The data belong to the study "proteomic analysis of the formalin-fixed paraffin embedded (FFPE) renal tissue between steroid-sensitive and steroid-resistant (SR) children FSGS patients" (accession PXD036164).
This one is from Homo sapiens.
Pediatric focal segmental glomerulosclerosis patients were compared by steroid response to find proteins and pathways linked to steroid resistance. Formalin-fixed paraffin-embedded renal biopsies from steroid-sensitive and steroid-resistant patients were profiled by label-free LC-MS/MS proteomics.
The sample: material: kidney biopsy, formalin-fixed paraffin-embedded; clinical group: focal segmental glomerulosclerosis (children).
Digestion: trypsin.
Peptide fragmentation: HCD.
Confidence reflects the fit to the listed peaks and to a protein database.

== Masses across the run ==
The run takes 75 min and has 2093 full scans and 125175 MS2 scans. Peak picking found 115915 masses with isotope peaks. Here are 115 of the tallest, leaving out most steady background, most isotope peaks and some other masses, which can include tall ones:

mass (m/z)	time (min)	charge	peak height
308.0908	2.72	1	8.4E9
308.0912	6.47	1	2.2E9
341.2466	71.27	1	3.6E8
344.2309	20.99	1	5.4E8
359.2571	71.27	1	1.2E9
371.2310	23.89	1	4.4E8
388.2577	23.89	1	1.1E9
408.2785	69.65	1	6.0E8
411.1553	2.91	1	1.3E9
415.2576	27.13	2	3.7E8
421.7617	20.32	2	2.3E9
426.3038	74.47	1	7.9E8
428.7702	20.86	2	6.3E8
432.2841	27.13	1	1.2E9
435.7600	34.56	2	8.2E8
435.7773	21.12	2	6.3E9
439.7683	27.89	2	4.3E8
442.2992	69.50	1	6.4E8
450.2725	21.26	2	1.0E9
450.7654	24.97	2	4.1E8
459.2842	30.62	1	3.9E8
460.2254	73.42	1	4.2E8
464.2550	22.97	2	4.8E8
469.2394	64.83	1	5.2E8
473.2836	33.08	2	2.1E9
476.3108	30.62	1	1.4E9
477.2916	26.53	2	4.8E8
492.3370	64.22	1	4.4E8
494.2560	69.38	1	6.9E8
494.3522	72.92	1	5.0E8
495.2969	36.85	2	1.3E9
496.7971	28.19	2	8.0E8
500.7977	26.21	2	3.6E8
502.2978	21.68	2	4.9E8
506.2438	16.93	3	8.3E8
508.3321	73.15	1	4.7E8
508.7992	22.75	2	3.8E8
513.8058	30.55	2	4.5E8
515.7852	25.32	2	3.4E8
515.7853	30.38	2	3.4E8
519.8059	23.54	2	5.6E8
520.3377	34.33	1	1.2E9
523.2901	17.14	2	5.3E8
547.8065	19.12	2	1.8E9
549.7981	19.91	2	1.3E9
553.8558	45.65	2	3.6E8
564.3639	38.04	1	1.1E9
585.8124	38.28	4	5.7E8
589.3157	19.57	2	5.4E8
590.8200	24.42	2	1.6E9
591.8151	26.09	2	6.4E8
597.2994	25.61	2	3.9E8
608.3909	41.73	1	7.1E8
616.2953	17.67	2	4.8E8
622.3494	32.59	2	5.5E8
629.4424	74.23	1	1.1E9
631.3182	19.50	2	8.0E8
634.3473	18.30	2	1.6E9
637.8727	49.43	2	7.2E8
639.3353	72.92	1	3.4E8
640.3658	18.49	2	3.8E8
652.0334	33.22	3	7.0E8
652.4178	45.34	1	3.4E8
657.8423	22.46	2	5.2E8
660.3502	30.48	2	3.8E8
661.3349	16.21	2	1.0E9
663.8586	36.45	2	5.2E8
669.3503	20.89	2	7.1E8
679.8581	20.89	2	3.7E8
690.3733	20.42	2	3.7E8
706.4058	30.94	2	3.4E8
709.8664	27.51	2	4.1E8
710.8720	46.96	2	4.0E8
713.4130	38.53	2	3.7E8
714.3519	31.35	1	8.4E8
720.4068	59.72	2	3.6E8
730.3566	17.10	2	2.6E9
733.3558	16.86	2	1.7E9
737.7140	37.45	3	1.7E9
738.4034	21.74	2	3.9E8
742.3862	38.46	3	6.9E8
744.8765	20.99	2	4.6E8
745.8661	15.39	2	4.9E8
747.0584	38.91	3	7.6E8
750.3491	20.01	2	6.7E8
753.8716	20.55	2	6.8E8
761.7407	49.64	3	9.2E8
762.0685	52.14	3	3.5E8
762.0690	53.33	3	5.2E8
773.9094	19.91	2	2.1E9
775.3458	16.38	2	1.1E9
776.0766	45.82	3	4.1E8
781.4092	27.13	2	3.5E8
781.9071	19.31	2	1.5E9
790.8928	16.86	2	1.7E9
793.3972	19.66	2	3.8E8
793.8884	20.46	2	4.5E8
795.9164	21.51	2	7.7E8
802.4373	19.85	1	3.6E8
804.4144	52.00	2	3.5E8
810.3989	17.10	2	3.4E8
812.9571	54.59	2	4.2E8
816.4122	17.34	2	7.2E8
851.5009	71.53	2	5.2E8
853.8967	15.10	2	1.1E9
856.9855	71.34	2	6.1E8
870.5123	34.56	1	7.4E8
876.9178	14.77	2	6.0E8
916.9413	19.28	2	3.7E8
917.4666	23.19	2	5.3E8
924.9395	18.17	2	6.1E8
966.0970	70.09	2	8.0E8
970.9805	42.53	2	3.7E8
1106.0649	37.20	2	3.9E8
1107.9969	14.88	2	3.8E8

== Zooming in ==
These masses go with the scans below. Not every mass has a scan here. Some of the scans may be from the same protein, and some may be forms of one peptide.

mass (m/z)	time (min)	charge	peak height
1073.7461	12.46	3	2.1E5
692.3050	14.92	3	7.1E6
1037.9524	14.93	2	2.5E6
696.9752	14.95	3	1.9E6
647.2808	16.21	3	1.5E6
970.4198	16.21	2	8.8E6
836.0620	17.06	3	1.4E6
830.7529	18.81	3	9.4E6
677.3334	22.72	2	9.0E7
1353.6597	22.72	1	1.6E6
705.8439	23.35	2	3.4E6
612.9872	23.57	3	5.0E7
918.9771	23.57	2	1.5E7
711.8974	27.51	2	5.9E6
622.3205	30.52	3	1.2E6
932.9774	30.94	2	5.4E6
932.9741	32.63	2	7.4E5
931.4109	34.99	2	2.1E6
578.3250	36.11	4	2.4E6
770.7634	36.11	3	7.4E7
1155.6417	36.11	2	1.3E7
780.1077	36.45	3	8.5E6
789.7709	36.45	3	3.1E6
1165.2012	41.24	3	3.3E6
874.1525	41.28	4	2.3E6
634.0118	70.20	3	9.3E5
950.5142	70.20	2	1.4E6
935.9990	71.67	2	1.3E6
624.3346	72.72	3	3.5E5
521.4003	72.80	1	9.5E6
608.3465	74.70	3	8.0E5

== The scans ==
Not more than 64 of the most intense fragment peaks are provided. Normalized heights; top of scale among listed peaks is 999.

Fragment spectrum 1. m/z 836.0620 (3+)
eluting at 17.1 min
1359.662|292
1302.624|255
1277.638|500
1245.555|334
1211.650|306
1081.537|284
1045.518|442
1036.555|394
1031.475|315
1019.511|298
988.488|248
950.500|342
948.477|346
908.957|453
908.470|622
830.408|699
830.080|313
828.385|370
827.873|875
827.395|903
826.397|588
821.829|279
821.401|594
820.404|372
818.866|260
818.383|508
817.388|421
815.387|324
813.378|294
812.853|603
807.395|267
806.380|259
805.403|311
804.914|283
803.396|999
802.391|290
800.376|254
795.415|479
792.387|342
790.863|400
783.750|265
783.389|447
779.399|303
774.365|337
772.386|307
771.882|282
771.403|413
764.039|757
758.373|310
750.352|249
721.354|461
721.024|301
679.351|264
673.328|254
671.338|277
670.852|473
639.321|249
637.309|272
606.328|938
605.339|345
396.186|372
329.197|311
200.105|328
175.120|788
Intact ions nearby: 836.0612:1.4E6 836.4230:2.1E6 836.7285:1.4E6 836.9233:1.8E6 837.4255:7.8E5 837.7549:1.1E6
Proposed peptide: TDEANC[Carbamidomethyl]PTK[Methyl]RPEEVC[Carbamidomethyl]GPTQFR [20%]; or TDEANC[Carbamidomethyl]PTKRPE[Methyl]EVC[Carbamidomethyl]GPTQFR [5%]; or TDEANC[Carbamidomethyl]PTKRPEE[Methyl]VC[Carbamidomethyl]GPTQFR [5%]; or something unlisted [70%]
Positional isomers that this scan does not fully resolve.
Assigned peaks (first sequence):
175.12  y1
908.47  y15^2
988.49  y16^2
1045.52  y17^2
812.85  b14-NH3^2

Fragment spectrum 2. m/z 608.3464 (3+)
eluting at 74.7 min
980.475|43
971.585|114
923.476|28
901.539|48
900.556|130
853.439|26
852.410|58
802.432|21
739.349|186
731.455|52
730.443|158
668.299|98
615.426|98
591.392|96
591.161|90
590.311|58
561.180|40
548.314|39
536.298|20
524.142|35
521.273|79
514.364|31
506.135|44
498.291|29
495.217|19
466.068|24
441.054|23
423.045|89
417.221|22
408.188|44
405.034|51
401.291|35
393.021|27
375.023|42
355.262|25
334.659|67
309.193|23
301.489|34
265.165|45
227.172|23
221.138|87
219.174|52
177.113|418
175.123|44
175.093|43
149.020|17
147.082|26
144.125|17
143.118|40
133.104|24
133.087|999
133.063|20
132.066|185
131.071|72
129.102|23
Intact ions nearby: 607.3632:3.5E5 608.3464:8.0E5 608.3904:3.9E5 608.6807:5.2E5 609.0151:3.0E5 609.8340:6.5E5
Proposed peptide: [Formyl]-EHLLM[Oxidation]ALAGIDTLLIR [85%]; or something unlisted [15%]
Assigned peaks:
401.29  y3
514.36  y4
615.43  y5
730.44  y6
900.56  y8
971.59  y9
408.19  b3
521.27  b4
668.30  b5
334.66  b5^2
739.35  b6
923.48  b8
980.48  b9

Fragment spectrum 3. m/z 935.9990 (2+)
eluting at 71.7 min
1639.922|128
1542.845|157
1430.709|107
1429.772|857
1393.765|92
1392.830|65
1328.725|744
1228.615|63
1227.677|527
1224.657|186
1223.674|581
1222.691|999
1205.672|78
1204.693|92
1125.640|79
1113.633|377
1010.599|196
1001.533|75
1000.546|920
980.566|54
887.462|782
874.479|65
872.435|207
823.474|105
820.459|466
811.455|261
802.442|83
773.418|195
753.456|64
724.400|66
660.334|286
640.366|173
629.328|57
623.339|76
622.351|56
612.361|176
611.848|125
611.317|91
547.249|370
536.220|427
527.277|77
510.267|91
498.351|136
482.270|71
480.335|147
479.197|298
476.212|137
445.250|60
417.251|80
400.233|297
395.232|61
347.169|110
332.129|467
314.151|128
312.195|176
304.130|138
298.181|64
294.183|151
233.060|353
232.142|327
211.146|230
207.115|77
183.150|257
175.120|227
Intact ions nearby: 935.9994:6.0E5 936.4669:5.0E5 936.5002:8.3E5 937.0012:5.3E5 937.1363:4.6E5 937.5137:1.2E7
Proposed peptide: [Formyl]-GM[Oxidation]VFGIPDGVLELVPQR [90%]
Assigned peaks:
175.12  y1
400.23  y3
1010.60  y9
1125.64  y10
1222.69  y11
611.85  y11^2
233.06  b2
332.13  b3
479.20  b4
536.22  b5
482.27  y4-NH3
724.40  y6-NH3
1205.67  y11-NH3
811.46  y15-NH3^2
304.13  a3
417.25  internal VFGI

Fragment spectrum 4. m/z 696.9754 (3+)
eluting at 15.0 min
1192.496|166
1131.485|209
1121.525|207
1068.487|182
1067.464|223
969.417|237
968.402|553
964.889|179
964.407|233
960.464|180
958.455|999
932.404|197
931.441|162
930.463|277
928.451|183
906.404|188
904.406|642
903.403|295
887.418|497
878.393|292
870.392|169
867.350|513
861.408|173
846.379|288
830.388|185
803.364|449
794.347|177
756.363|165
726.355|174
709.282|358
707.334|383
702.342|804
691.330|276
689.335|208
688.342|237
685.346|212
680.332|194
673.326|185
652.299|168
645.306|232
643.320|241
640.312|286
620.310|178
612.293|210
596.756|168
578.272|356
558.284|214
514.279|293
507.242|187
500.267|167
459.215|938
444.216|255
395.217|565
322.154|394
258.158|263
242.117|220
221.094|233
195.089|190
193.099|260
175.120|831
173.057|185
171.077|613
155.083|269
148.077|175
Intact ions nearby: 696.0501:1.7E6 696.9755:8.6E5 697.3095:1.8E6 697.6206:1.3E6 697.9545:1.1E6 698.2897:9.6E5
Proposed peptide: DVK[Dimethyl]ESDQGAYTC[Carbamidomethyl]EAM[Oxidation]NAR [80%]; or something unlisted [20%]
Assigned peaks:
175.12  y1
507.24  y4
578.27  y5
867.35  y7
968.40  y8
1131.49  y9
500.27  b4
702.34  b6
830.39  b7
887.42  b8
444.22  b8^2
958.46  b9
1121.53  b10
514.28  y5-CH4SO
643.32  y6-CH4SO
904.41  y8-CH4SO
1067.46  y9-CH4SO
870.39  b8-NH3
930.46  a9

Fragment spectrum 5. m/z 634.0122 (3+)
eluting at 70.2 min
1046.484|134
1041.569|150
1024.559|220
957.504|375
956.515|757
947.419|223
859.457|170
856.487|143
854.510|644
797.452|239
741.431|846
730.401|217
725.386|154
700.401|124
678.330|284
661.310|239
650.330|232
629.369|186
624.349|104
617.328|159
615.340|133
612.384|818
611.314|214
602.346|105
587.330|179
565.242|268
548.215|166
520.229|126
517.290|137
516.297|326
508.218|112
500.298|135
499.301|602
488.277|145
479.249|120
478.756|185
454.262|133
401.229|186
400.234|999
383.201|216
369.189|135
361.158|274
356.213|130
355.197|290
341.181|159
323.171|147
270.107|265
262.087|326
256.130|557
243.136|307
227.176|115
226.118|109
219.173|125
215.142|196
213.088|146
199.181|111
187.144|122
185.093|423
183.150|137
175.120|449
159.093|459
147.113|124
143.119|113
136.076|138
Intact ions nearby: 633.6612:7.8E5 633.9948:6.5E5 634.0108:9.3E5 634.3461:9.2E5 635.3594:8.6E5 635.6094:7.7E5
Compared with scan 3, this peptide measures about 29.03 Da heavier. The peaks in common include scan 3's y1 and y3. Moved by the same mass: scan 3's b2 to 262.09, b3 to 361.16, b4 to 508.22, b5 to 565.24.
Proposed peptide: [Carbamidomethyl]-GM[Oxidation]VFGIPDGVLELVPQR [85%]; or something unlisted [15%]
Assigned peaks:
175.12  y1
400.23  y3
499.30  y4
612.38  y5
741.43  y6
854.51  y7
262.09  b2
361.16  b3
508.22  b4
565.24  b5
678.33  b6
947.42  b9
1046.48  b10
383.20  y3-NH3

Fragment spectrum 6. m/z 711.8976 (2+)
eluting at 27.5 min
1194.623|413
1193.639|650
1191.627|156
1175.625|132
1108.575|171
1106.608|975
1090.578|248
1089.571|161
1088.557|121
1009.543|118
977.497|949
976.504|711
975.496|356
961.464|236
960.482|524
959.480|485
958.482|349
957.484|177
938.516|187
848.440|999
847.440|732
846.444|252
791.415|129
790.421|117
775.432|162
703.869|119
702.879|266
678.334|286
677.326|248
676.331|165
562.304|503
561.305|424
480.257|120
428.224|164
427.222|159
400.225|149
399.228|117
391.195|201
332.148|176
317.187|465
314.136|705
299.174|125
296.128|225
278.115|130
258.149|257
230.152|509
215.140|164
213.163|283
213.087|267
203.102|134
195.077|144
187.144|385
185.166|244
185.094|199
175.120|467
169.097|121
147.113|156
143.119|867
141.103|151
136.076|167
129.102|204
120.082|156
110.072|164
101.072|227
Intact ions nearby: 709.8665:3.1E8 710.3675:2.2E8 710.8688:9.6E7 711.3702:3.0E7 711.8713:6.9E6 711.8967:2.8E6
Proposed peptide: SK[Methyl]SPAYTLVWTR [90%]
Assigned peaks:
175.12  y1
938.52  y7
1009.54  y8
1106.61  y9
1193.64  y10
230.15  b2
317.19  b3
1089.57  y9-NH3
1175.63  y10-H2O
299.17  b3-H2O
702.88  precursor-H2O^2
136.08  imm(Y)

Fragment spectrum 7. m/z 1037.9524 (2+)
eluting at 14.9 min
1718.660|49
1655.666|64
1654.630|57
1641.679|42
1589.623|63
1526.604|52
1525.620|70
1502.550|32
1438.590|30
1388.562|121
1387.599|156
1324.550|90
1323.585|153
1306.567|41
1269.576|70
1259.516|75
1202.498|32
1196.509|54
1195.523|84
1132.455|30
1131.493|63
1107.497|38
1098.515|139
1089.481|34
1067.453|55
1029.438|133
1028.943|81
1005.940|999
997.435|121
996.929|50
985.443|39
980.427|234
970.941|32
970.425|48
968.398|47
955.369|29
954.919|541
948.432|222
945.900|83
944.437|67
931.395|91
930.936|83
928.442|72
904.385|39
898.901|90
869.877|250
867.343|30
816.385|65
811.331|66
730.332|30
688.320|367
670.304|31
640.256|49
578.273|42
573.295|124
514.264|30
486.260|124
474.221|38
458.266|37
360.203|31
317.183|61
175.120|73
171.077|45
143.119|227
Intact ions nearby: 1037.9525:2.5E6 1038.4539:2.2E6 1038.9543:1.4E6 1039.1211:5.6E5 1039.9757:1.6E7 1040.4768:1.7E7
Proposed peptide: unassigned

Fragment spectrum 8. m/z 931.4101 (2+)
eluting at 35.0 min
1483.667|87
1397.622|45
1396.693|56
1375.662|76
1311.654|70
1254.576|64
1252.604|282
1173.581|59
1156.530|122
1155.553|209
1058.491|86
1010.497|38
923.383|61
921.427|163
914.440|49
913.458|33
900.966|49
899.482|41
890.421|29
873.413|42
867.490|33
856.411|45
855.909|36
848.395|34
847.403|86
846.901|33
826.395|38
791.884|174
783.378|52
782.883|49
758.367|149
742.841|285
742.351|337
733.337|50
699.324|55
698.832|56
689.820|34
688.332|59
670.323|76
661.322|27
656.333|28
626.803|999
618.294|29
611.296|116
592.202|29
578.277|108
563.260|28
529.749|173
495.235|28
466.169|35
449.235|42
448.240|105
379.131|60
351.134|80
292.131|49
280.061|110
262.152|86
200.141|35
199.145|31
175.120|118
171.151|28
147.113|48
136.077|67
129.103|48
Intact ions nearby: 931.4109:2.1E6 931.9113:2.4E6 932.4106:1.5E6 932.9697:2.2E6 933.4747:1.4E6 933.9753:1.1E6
Proposed peptide: C[Trioxidation]QVSGSPPHYFYWSR [90%]
Assigned peaks:
175.12  y1
262.15  y2
448.24  y3
611.30  y4
758.37  y5
921.43  y6
1058.49  y7
529.75  y7^2
1155.55  y8
578.28  y8^2
1252.60  y9
626.80  y9^2
670.32  y10^2
698.83  y11^2
1483.67  y12
742.35  y12^2
791.88  y13^2
855.91  y14^2
280.06  b2
379.13  b3
466.17  b4
618.29  y9-NH3^2
661.32  y10-H2O^2
689.82  y11-H2O^2
733.34  y12-H2O^2
782.88  y13-H2O^2
783.38  y13-NH3^2
846.90  y14-H2O^2
847.40  y14-NH3^2
592.20  b6-H2O
923.38  b9-H2O
351.13  a3
495.24  internal PPHY
136.08  imm(Y)
856.41  y14^2 M+1

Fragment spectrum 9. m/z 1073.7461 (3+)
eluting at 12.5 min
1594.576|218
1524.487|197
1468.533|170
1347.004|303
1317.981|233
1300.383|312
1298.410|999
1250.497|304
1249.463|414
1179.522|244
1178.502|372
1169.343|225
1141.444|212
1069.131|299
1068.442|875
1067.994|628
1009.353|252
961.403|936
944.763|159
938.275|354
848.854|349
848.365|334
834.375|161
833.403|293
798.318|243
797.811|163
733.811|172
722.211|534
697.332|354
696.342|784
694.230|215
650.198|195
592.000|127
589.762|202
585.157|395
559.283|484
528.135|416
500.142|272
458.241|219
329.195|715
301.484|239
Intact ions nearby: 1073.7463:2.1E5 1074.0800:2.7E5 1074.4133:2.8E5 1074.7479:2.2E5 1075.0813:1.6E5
Proposed peptide: C[Pyro-carbamidomethyl]SC[Carbamidomethyl]HGHSEAC[Carbamidomethyl]EPETGAC[Carbamidomethyl]QGC[Carbamidomethyl]QHHTEGPR [70%]; or something unlisted [30%]
Assigned peaks:
329.20  y3
458.24  y4
559.28  y5
696.34  y6
833.40  y7
1178.50  y10
589.76  y10^2
733.81  y12^2
848.37  y15^2
961.40  y17^2
1141.44  y20^2
528.14  b4
585.16  b5
722.21  b6
938.28  b8
1169.34  b10
1298.41  b11
1524.49  b13
500.14  a4

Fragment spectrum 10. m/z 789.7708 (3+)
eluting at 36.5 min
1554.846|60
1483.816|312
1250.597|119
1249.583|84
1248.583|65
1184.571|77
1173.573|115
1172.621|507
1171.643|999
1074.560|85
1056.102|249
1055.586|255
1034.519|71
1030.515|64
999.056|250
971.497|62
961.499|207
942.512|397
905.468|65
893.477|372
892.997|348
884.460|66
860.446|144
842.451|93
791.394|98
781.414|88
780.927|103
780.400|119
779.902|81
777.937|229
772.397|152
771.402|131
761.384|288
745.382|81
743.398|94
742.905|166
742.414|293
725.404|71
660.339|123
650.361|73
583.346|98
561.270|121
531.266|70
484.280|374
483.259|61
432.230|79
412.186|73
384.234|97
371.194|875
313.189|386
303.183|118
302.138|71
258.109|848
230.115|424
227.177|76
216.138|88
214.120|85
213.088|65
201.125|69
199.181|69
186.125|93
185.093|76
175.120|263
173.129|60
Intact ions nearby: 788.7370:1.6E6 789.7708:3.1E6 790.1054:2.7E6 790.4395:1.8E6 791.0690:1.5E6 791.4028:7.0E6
Proposed peptide: [Carbamidomethyl]-AELLVTEAPSKPITVTVEEQR [70%]; or something unlisted [30%]
Assigned peaks:
175.12  y1
303.18  y2
561.27  y4
660.34  y5
761.38  y6
860.45  y7
961.50  y8
1171.64  y10
650.36  y11^2
1483.82  y13
742.41  y13^2
1554.85  y14
777.94  y14^2
842.45  y15^2
942.51  y17^2
999.06  y18^2
1055.59  y19^2
258.11  b2
371.19  b3
484.28  b4
583.35  b5
884.46  b8
230.12  a2
173.13  internal VT-CO
185.09  internal PS
199.18  internal LL-CO
201.13  internal VT
227.18  internal LL
302.14  internal TEA
313.19  internal PSK

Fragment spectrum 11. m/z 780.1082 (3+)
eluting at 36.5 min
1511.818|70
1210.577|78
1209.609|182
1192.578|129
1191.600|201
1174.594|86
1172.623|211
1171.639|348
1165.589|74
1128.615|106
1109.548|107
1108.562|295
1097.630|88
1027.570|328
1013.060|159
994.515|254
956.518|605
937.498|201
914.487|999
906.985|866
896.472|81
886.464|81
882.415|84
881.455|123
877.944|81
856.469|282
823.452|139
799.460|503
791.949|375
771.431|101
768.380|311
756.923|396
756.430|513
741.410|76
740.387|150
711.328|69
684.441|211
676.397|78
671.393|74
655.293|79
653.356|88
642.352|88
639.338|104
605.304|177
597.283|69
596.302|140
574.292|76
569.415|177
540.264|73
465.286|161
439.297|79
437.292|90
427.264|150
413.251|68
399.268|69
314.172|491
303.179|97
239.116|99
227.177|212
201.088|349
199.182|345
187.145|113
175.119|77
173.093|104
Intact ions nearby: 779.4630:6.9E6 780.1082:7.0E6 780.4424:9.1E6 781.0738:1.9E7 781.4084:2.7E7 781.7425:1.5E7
Proposed peptide: AELLVTEAPSK[Dimethyl]PITVTVEEQR [85%]; or something unlisted [15%]
Assigned peaks:
175.12  y1
303.18  y2
1171.64  y10
756.43  y13^2
791.95  y14^2
856.47  y15^2
906.99  y16^2
956.52  y17^2
1013.06  y18^2
201.09  b2
314.17  b3
173.09  a2

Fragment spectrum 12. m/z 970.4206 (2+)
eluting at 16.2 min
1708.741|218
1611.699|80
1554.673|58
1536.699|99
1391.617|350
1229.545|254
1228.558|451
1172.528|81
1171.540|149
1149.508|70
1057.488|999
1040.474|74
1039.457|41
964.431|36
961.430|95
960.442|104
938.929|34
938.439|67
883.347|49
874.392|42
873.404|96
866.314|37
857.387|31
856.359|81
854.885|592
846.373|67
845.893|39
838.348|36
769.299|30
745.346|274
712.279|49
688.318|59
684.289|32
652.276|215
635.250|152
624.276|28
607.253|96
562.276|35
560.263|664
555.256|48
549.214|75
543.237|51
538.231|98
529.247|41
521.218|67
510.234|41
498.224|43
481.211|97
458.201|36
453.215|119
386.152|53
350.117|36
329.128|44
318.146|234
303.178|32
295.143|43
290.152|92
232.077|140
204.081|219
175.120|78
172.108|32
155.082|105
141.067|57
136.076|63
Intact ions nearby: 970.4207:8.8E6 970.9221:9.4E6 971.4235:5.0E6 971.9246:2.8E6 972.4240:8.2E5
Proposed peptide: C[Carbamidomethyl]APGYYGNPSQGQPC[Carbamidomethyl]QR [99%]
Assigned peaks:
175.12  y1
303.18  y2
560.26  y4
688.32  y5
745.35  y6
873.40  y7
960.44  y8
1057.49  y9
529.25  y9^2
1171.54  y10
1228.56  y11
1391.62  y12
1554.67  y13
1611.70  y14
1708.74  y15
854.89  y15^2
232.08  b2
329.13  b3
386.15  b4
549.21  b5
712.28  b6
769.30  b7
883.35  b8
543.24  y4-NH3
1040.47  y9-NH3
846.37  y15-NH3^2
866.31  b8-NH3
204.08  a2
521.22  a5
684.29  a6
155.08  internal PG
318.15  internal PGY
481.21  internal PGYY
538.23  internal PGYYG
652.28  internal PGYYGN
136.08  imm(Y)

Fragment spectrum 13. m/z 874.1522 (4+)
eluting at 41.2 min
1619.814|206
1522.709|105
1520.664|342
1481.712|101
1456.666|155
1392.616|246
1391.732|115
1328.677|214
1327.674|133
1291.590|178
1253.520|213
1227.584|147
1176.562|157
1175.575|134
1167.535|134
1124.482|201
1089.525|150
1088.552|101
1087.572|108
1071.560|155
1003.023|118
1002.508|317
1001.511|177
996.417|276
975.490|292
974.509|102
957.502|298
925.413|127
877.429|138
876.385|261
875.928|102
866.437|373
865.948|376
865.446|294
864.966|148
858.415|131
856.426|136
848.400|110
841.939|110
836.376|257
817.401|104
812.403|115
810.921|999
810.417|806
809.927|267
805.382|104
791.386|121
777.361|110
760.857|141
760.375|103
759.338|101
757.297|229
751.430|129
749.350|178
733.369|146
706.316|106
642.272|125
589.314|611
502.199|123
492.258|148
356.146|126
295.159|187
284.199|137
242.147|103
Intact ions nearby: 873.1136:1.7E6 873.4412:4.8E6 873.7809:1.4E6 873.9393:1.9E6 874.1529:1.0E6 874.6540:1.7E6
Proposed peptide: VSGISM[Oxidation]DVAVPEETGQDPALEVEQC[Carbamidomethyl]SC[Carbamidomethyl]PPGYR [90%]
Assigned peaks:
492.26  y4
589.31  y5
295.16  y5^2
749.35  y6
836.38  y7
996.42  y8
1124.48  y9
1253.52  y10
706.32  b7
805.38  b8
975.49  b10
858.42  b9-H2O
356.15  internal PEE

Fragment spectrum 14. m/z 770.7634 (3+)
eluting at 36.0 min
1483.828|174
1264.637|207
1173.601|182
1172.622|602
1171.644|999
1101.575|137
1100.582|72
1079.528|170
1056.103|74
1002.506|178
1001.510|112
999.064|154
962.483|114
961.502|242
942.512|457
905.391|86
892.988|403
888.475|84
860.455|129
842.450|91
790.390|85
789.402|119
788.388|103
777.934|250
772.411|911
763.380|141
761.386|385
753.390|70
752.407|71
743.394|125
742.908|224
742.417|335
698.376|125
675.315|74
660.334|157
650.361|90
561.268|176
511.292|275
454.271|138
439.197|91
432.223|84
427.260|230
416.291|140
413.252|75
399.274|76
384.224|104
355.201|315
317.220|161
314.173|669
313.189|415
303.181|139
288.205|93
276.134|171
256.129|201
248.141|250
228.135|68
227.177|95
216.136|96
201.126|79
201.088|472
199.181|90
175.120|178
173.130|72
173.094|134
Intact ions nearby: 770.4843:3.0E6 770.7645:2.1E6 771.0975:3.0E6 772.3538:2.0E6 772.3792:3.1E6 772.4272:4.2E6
Against scan 11, the neutral mass is about 28.03 Da lighter. The peaks in common include scan 11's b2, b3, y1, y2 and y10. Shifted by that mass, divided by the ion's charge: that scan's y13^2 to 742.42, y14^2 to 777.93, y15^2 to 842.45, y16^2 to 892.99, y17^2 to 942.51.
Proposed peptide: AELLVTEAPSKPITVTVEEQR [99%]
Assigned peaks:
175.12  y1
303.18  y2
432.22  y3
561.27  y4
660.33  y5
761.39  y6
860.46  y7
961.50  y8
1171.64  y10
1483.83  y13
742.42  y13^2
777.93  y14^2
842.45  y15^2
892.99  y16^2
942.51  y17^2
999.06  y18^2
201.09  b2
314.17  b3
427.26  b4
173.09  a2
173.13  internal VT-CO
199.18  internal LL-CO
201.13  internal VT
216.14  internal SK
227.18  internal LL
313.19  internal PSK
384.22  internal APSK

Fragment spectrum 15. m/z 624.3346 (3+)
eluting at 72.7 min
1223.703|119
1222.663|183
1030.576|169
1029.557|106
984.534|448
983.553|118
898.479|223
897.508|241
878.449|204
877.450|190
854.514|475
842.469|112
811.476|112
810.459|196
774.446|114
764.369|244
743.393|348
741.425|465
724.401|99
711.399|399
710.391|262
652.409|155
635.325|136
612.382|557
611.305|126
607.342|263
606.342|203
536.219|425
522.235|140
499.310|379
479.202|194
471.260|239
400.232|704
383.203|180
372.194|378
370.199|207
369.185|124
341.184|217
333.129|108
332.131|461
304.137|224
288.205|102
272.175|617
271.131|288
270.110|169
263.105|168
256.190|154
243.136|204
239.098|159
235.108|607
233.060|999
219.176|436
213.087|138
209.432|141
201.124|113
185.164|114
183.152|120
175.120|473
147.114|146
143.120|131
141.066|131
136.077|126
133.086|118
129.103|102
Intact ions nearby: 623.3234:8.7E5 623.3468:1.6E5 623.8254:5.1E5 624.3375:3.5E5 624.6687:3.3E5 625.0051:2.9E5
Same neutral mass as scan 3, at another charge. Shared peaks include scan 3's b2, b3, b4, b5, y1 and y3.
Proposed peptide: [Formyl]-GM[Oxidation]VFGIPDGVLELVPQR [90%]
Assigned peaks:
175.12  y1
400.23  y3
612.38  y5
741.43  y6
854.51  y7
1222.66  y11
233.06  b2
332.13  b3
479.20  b4
536.22  b5
383.20  y3-NH3
724.40  y6-NH3
304.14  a3
270.11  internal PDG
611.31  internal PDGVLE

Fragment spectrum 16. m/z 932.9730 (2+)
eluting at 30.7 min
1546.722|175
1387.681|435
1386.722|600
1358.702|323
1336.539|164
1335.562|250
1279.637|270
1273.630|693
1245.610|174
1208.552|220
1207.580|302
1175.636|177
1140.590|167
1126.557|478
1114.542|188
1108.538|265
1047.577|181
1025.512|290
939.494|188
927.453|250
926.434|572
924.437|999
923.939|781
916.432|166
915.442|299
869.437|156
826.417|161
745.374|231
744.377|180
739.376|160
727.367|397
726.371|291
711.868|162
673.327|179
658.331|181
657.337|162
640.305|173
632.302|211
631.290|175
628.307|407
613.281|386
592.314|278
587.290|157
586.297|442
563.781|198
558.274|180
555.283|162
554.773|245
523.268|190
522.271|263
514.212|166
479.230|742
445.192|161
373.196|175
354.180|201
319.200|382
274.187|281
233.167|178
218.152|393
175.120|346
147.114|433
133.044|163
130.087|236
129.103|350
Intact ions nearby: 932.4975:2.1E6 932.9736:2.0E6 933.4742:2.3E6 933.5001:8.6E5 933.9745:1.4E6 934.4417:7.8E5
Proposed peptide: [Formyl]-SQSVRPGADVTFIC[Carbamidomethyl]TAK [90%]
Assigned peaks:
147.11  y1
218.15  y2
319.20  y3
479.23  y4
592.31  y5
739.38  y6
939.49  y8
1279.64  y12
586.30  b5
926.43  b9
1025.51  b10
1126.56  b11
563.78  b11^2
1273.63  b12
1386.72  b13
1546.72  b14
129.10  y1-H2O
130.09  y1-NH3
1108.54  b11-H2O
554.77  b11-H2O^2
628.31  b12-H2O^2
133.04  imm(C(cam))

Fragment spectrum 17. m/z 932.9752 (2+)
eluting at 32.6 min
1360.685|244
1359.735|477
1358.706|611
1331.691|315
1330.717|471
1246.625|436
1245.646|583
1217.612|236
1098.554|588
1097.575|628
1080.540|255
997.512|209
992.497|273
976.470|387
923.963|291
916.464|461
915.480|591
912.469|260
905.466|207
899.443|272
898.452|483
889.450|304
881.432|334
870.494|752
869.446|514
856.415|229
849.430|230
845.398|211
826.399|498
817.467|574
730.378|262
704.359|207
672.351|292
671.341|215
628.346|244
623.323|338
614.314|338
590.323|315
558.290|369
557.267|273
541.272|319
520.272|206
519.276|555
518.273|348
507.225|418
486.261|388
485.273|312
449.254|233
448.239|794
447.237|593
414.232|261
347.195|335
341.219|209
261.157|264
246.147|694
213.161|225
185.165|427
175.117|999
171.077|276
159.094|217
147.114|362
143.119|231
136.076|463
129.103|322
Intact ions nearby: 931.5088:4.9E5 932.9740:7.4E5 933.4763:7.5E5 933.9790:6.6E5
Proposed peptide: SQSVRPGADVTFIC[Carbamidomethyl]TAK[Formyl] [70%]; or SQSVRPGADVTFIC[Carbamidomethyl]T[Formyl]AK [15%]; or something unlisted [15%]
Positional isomers that this scan does not fully resolve.
Assigned peaks (first sequence):
246.15  y2
347.20  y3
507.23  y4
889.45  y16^2
558.29  b5
898.45  b9
997.51  b10
1098.55  b11
1245.65  b12
623.32  b12^2
1358.71  b13
541.27  b5-NH3
881.43  b9-NH3
1080.54  b11-H2O
614.31  b12-H2O^2
671.34  b13-NH3^2
1330.72  a13
923.96  precursor-H2O^2

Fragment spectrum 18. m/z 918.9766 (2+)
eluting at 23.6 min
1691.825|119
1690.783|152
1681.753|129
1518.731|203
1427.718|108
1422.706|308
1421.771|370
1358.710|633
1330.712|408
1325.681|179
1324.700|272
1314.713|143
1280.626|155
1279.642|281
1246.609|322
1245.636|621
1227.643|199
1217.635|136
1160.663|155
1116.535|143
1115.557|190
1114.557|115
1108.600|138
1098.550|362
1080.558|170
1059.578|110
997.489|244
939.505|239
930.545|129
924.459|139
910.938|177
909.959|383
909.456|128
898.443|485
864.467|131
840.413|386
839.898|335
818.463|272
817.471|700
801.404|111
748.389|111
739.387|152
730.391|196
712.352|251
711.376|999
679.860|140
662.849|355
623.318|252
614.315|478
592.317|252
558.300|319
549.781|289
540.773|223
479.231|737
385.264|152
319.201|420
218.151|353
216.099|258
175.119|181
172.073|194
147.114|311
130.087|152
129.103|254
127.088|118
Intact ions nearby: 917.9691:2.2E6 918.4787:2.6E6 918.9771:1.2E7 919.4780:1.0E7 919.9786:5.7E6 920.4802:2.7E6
Against scan 16, this peptide measures about 27.99 Da lighter. Recurring here: scan 16's y1, y2, y3, y4, y5, y6, y8 and y12. Moved by the same mass, divided by the ion's charge: scan 16's b5 to 558.30, b9 to 898.44, b11 to 1098.55, b11^2 to 549.78, b12 to 1245.64.
Proposed peptide: SQSVRPGADVTFIC[Carbamidomethyl]TAK [99%]
Assigned peaks:
147.11  y1
218.15  y2
319.20  y3
479.23  y4
592.32  y5
739.39  y6
939.51  y8
1279.64  y12
216.10  b2
558.30  b5
898.44  b9
1098.55  b11
549.78  b11^2
1245.64  b12
623.32  b12^2
1358.71  b13
679.86  b13^2
1518.73  b14
129.10  y1-H2O
130.09  y1-NH3
1080.56  b11-H2O
540.77  b11-H2O^2
614.32  b12-H2O^2
801.40  b15-H2O^2
1217.64  a12
1330.71  a13
909.96  precursor-H2O^2

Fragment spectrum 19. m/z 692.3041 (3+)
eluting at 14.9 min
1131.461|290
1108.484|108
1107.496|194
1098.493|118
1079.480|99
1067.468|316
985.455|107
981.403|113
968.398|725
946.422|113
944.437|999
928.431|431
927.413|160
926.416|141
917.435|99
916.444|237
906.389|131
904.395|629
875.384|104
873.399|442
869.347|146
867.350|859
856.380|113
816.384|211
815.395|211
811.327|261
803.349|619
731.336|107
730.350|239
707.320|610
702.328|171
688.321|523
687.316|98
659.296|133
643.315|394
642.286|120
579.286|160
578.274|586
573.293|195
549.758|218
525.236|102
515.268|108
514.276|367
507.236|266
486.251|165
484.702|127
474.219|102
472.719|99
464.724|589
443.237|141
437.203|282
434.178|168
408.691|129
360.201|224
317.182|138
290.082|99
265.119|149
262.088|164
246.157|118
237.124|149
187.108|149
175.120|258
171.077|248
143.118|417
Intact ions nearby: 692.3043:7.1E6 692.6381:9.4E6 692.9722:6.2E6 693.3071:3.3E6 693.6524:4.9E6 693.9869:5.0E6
Proposed peptide: DVK[Methyl]ESDQGAYTC[Carbamidomethyl]EAM[Oxidation]NAR [50%]; or DVKE[Methyl]SDQGAYTC[Carbamidomethyl]EAM[Oxidation]NAR [20%]; or D[Methyl]VKESDQGAYTC[Carbamidomethyl]EAM[Oxidation]NAR [15%]; or something unlisted [15%]
Positional isomers that this scan does not fully resolve.
Assigned peaks (first sequence):
175.12  y1
246.16  y2
360.20  y3
507.24  y4
578.27  y5
707.32  y6
867.35  y7
434.18  y7^2
968.40  y8
484.70  y8^2
1131.46  y9
573.29  b5
688.32  b6
816.38  b7
408.69  b7^2
873.40  b8
437.20  b8^2
944.44  b9
472.72  b9^2
1107.50  b10
443.24  y4-CH4SO
514.28  y5-CH4SO
643.32  y6-CH4SO
803.35  y7-CH4SO
904.40  y8-CH4SO
1067.47  y9-CH4SO
856.38  b8-NH3
927.41  b9-NH3
187.11  a2
916.44  a9
237.12  internal YT-CO
262.09  internal TC[Carbamidomethyl]
265.12  internal YT
290.08  internal C[Carbamidomethyl]E
474.22  internal K[Methyl]ESD

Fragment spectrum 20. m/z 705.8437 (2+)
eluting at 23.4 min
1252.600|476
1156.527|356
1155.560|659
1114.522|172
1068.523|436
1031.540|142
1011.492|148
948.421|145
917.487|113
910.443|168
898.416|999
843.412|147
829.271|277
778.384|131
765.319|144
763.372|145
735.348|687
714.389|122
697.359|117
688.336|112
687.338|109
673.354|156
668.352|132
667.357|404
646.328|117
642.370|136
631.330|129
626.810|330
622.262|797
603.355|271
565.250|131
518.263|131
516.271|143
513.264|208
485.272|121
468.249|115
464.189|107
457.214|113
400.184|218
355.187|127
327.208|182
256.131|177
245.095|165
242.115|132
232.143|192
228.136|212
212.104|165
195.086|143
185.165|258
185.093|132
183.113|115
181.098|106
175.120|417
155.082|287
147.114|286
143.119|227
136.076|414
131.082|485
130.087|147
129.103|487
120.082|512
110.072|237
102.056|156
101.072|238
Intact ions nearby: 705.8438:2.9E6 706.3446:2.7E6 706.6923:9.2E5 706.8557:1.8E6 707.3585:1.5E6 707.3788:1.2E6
Proposed peptide: [Carbamidomethyl]-TPSGLYLGTC[Carbamidomethyl]ER [85%]; or something unlisted [15%]
Assigned peaks:
175.12  y1
464.19  y3
565.25  y4
622.26  y5
735.35  y6
898.42  y7
1011.49  y8
1068.52  y9
1155.56  y10
1252.60  y11
626.81  y11^2
256.13  b2
400.18  b4
513.26  b5
131.08  a1
228.14  a2
485.27  a5
185.09  internal PS
242.12  internal PSG
518.26  internal PSGLY
102.06  imm(E)
136.08  imm(Y)

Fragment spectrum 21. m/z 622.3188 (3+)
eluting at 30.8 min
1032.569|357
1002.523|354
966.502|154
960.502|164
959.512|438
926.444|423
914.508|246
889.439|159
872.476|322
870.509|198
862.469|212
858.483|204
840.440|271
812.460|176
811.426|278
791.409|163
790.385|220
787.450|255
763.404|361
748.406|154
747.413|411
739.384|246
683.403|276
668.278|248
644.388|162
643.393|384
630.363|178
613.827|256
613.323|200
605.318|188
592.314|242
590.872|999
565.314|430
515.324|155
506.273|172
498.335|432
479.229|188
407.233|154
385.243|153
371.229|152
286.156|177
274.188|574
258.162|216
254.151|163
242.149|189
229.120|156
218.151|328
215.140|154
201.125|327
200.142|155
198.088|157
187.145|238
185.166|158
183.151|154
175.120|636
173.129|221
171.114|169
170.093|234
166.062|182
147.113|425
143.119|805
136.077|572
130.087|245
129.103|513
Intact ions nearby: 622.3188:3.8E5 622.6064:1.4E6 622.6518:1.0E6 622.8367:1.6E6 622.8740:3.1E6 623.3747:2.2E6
The same neutral mass as scan 16, in a different charge state and at about the same time. The peaks in common include that scan's b9, y1, y2, y4, y5 and y6.
Proposed peptide: [Formyl]-SQSVRPGADVTFIC[Carbamidomethyl]TAK [90%]
Assigned peaks:
147.11  y1
218.15  y2
479.23  y4
592.31  y5
739.38  y6
840.44  y7
811.43  y15^2
926.44  b9
129.10  y1-H2O
130.09  y1-NH3
200.14  y2-H2O
201.13  y2-NH3

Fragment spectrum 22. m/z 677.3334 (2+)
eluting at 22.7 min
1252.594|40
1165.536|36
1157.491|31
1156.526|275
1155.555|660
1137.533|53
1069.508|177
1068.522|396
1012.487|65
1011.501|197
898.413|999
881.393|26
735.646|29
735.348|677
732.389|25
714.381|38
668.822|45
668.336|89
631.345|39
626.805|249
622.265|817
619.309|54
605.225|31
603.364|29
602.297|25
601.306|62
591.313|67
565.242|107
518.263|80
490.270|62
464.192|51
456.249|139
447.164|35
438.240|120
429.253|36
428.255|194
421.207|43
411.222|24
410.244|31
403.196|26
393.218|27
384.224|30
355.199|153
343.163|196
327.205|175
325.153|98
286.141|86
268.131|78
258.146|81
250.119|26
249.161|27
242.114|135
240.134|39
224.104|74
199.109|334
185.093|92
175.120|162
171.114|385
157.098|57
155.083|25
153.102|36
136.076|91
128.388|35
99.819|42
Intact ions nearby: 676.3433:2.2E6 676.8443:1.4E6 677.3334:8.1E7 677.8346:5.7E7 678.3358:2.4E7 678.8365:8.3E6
Compared with scan 20, this peptide measures about 57.02 Da lighter. Shared peaks include scan 20's y5, y6, y7, y8, y9, y10, y11 and y11^2. Shifted by that mass: that scan's b2 to 199.11, b4 to 343.16, b5 to 456.25.
Proposed peptide: TPSGLYLGTC[Carbamidomethyl]ER [99%]
Assigned peaks:
175.12  y1
464.19  y3
565.24  y4
622.27  y5
735.35  y6
898.41  y7
1011.50  y8
1068.52  y9
1155.56  y10
1252.59  y11
626.81  y11^2
199.11  b2
286.14  b3
343.16  b4
456.25  b5
619.31  b6
732.39  b7
447.16  y3-NH3
881.39  y7-NH3
1137.53  y10-H2O
268.13  b3-H2O
325.15  b4-H2O
438.24  b5-H2O
601.31  b6-H2O
714.38  b7-H2O
171.11  a2
258.15  a3
428.26  a5
591.31  a6
668.82  precursor-NH3^2
157.10  internal PS-CO
185.09  internal PS
224.10  internal PSG-H2O
242.11  internal PSG
355.20  internal PSGL
421.21  internal SGLY
518.26  internal PSGLY
631.35  internal PSGLYL
136.08  imm(Y)

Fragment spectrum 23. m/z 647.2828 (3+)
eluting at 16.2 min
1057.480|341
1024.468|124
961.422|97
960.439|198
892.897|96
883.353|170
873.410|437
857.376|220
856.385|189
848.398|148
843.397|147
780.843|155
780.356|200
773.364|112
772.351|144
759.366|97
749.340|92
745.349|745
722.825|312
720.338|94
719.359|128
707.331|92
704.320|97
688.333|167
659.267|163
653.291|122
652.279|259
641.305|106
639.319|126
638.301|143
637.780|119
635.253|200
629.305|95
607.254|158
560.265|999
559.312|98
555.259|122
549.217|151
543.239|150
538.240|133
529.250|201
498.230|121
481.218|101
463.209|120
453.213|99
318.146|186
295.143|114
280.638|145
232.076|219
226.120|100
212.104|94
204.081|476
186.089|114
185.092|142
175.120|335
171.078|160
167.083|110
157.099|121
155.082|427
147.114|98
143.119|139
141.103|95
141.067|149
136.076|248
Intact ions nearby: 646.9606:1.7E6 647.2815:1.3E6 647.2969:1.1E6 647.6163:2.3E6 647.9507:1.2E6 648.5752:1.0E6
Same neutral mass as scan 12, in a different charge state and at about the same time. The peaks in common include scan 12's y1, y4, y5, y6, y7, y8, y9 and y9^2.
Proposed peptide: C[Carbamidomethyl]APGYYGNPSQGQPC[Carbamidomethyl]QR [99%]
Assigned peaks:
175.12  y1
463.21  y3
560.27  y4
280.64  y4^2
688.33  y5
745.35  y6
873.41  y7
960.44  y8
1057.48  y9
529.25  y9^2
232.08  b2
549.22  b5
883.35  b8
543.24  y4-NH3
856.39  y7-NH3
204.08  a2
155.08  internal PG
157.10  internal PS-CO
167.08  internal PS-H2O
185.09  internal PS
186.09  internal QG
212.10  internal NP
226.12  internal QP
318.15  internal PGY
652.28  internal PGYYGN
136.08  imm(Y)

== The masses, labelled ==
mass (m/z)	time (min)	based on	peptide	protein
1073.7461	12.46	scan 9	C[Pyro-carbamidomethyl]SC[Carbamidomethyl]HGHSEAC[Carbamidomethyl]EPETGAC[Carbamidomethyl]QGC[Carbamidomethyl]QHHTEGPR (uncertain)	HSPG2, if the peptide is right
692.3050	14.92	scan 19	DVK[Methyl]ESDQGAYTC[Carbamidomethyl]EAM[Oxidation]NAR (site uncertain)	HSPG2
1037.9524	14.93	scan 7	unknown	-
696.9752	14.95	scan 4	DVK[Dimethyl]ESDQGAYTC[Carbamidomethyl]EAM[Oxidation]NAR (uncertain)	HSPG2, if the peptide is right
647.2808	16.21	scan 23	C[Carbamidomethyl]APGYYGNPSQGQPC[Carbamidomethyl]QR	HSPG2
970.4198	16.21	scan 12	C[Carbamidomethyl]APGYYGNPSQGQPC[Carbamidomethyl]QR	HSPG2
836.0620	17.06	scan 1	TDEANC[Carbamidomethyl]PTK[Methyl]RPEEVC[Carbamidomethyl]GPTQFR (only a guess)	HSPG2, if the peptide is right
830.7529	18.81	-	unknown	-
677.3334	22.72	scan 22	TPSGLYLGTC[Carbamidomethyl]ER	HSPG2
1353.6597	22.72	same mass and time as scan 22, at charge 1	TPSGLYLGTC[Carbamidomethyl]ER	HSPG2
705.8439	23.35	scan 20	[Carbamidomethyl]-TPSGLYLGTC[Carbamidomethyl]ER	HSPG2
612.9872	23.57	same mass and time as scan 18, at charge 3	SQSVRPGADVTFIC[Carbamidomethyl]TAK	HSPG2
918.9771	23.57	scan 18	SQSVRPGADVTFIC[Carbamidomethyl]TAK	HSPG2
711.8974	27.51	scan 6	SK[Methyl]SPAYTLVWTR	HSPG2
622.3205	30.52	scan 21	[Formyl]-SQSVRPGADVTFIC[Carbamidomethyl]TAK	HSPG2
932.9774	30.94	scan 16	[Formyl]-SQSVRPGADVTFIC[Carbamidomethyl]TAK	HSPG2
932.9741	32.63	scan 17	SQSVRPGADVTFIC[Carbamidomethyl]TAK[Formyl] (site uncertain)	HSPG2
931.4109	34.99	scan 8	C[Trioxidation]QVSGSPPHYFYWSR	HSPG2
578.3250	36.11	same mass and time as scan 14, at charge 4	AELLVTEAPSKPITVTVEEQR	HSPG2
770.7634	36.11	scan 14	AELLVTEAPSKPITVTVEEQR	HSPG2
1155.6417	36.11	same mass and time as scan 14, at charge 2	AELLVTEAPSKPITVTVEEQR	HSPG2
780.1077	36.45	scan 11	AELLVTEAPSK[Dimethyl]PITVTVEEQR	HSPG2
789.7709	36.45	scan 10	[Carbamidomethyl]-AELLVTEAPSKPITVTVEEQR (uncertain)	HSPG2, if the peptide is right
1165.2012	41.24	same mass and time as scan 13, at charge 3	VSGISM[Oxidation]DVAVPEETGQDPALEVEQC[Carbamidomethyl]SC[Carbamidomethyl]PPGYR	HSPG2
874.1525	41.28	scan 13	VSGISM[Oxidation]DVAVPEETGQDPALEVEQC[Carbamidomethyl]SC[Carbamidomethyl]PPGYR	HSPG2
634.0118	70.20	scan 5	[Carbamidomethyl]-GM[Oxidation]VFGIPDGVLELVPQR	HSPG2
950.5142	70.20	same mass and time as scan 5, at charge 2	[Carbamidomethyl]-GM[Oxidation]VFGIPDGVLELVPQR	HSPG2
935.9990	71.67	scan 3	[Formyl]-GM[Oxidation]VFGIPDGVLELVPQR	HSPG2
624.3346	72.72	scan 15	[Formyl]-GM[Oxidation]VFGIPDGVLELVPQR	HSPG2
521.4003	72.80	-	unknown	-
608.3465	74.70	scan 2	[Formyl]-EHLLM[Oxidation]ALAGIDTLLIR	HSPG2

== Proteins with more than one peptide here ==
- Scans 2, 3, 5, 6, 8, 11, 12, 13, 14, 15, 16, 17, 18, 19, 20, 21, 22 and 23: 10 peptides of Basement membrane-specific heparan sulfate proteoglycan core protein (HSPG2, P98160). These scans cover residues 468-502, 1075-1090, 1102-1133, 1147-1158, 1249-1265, 1698-1712 and 1759-1808 of its 4391 residues. Scans 1, 4, 9 and 10 may belong here too.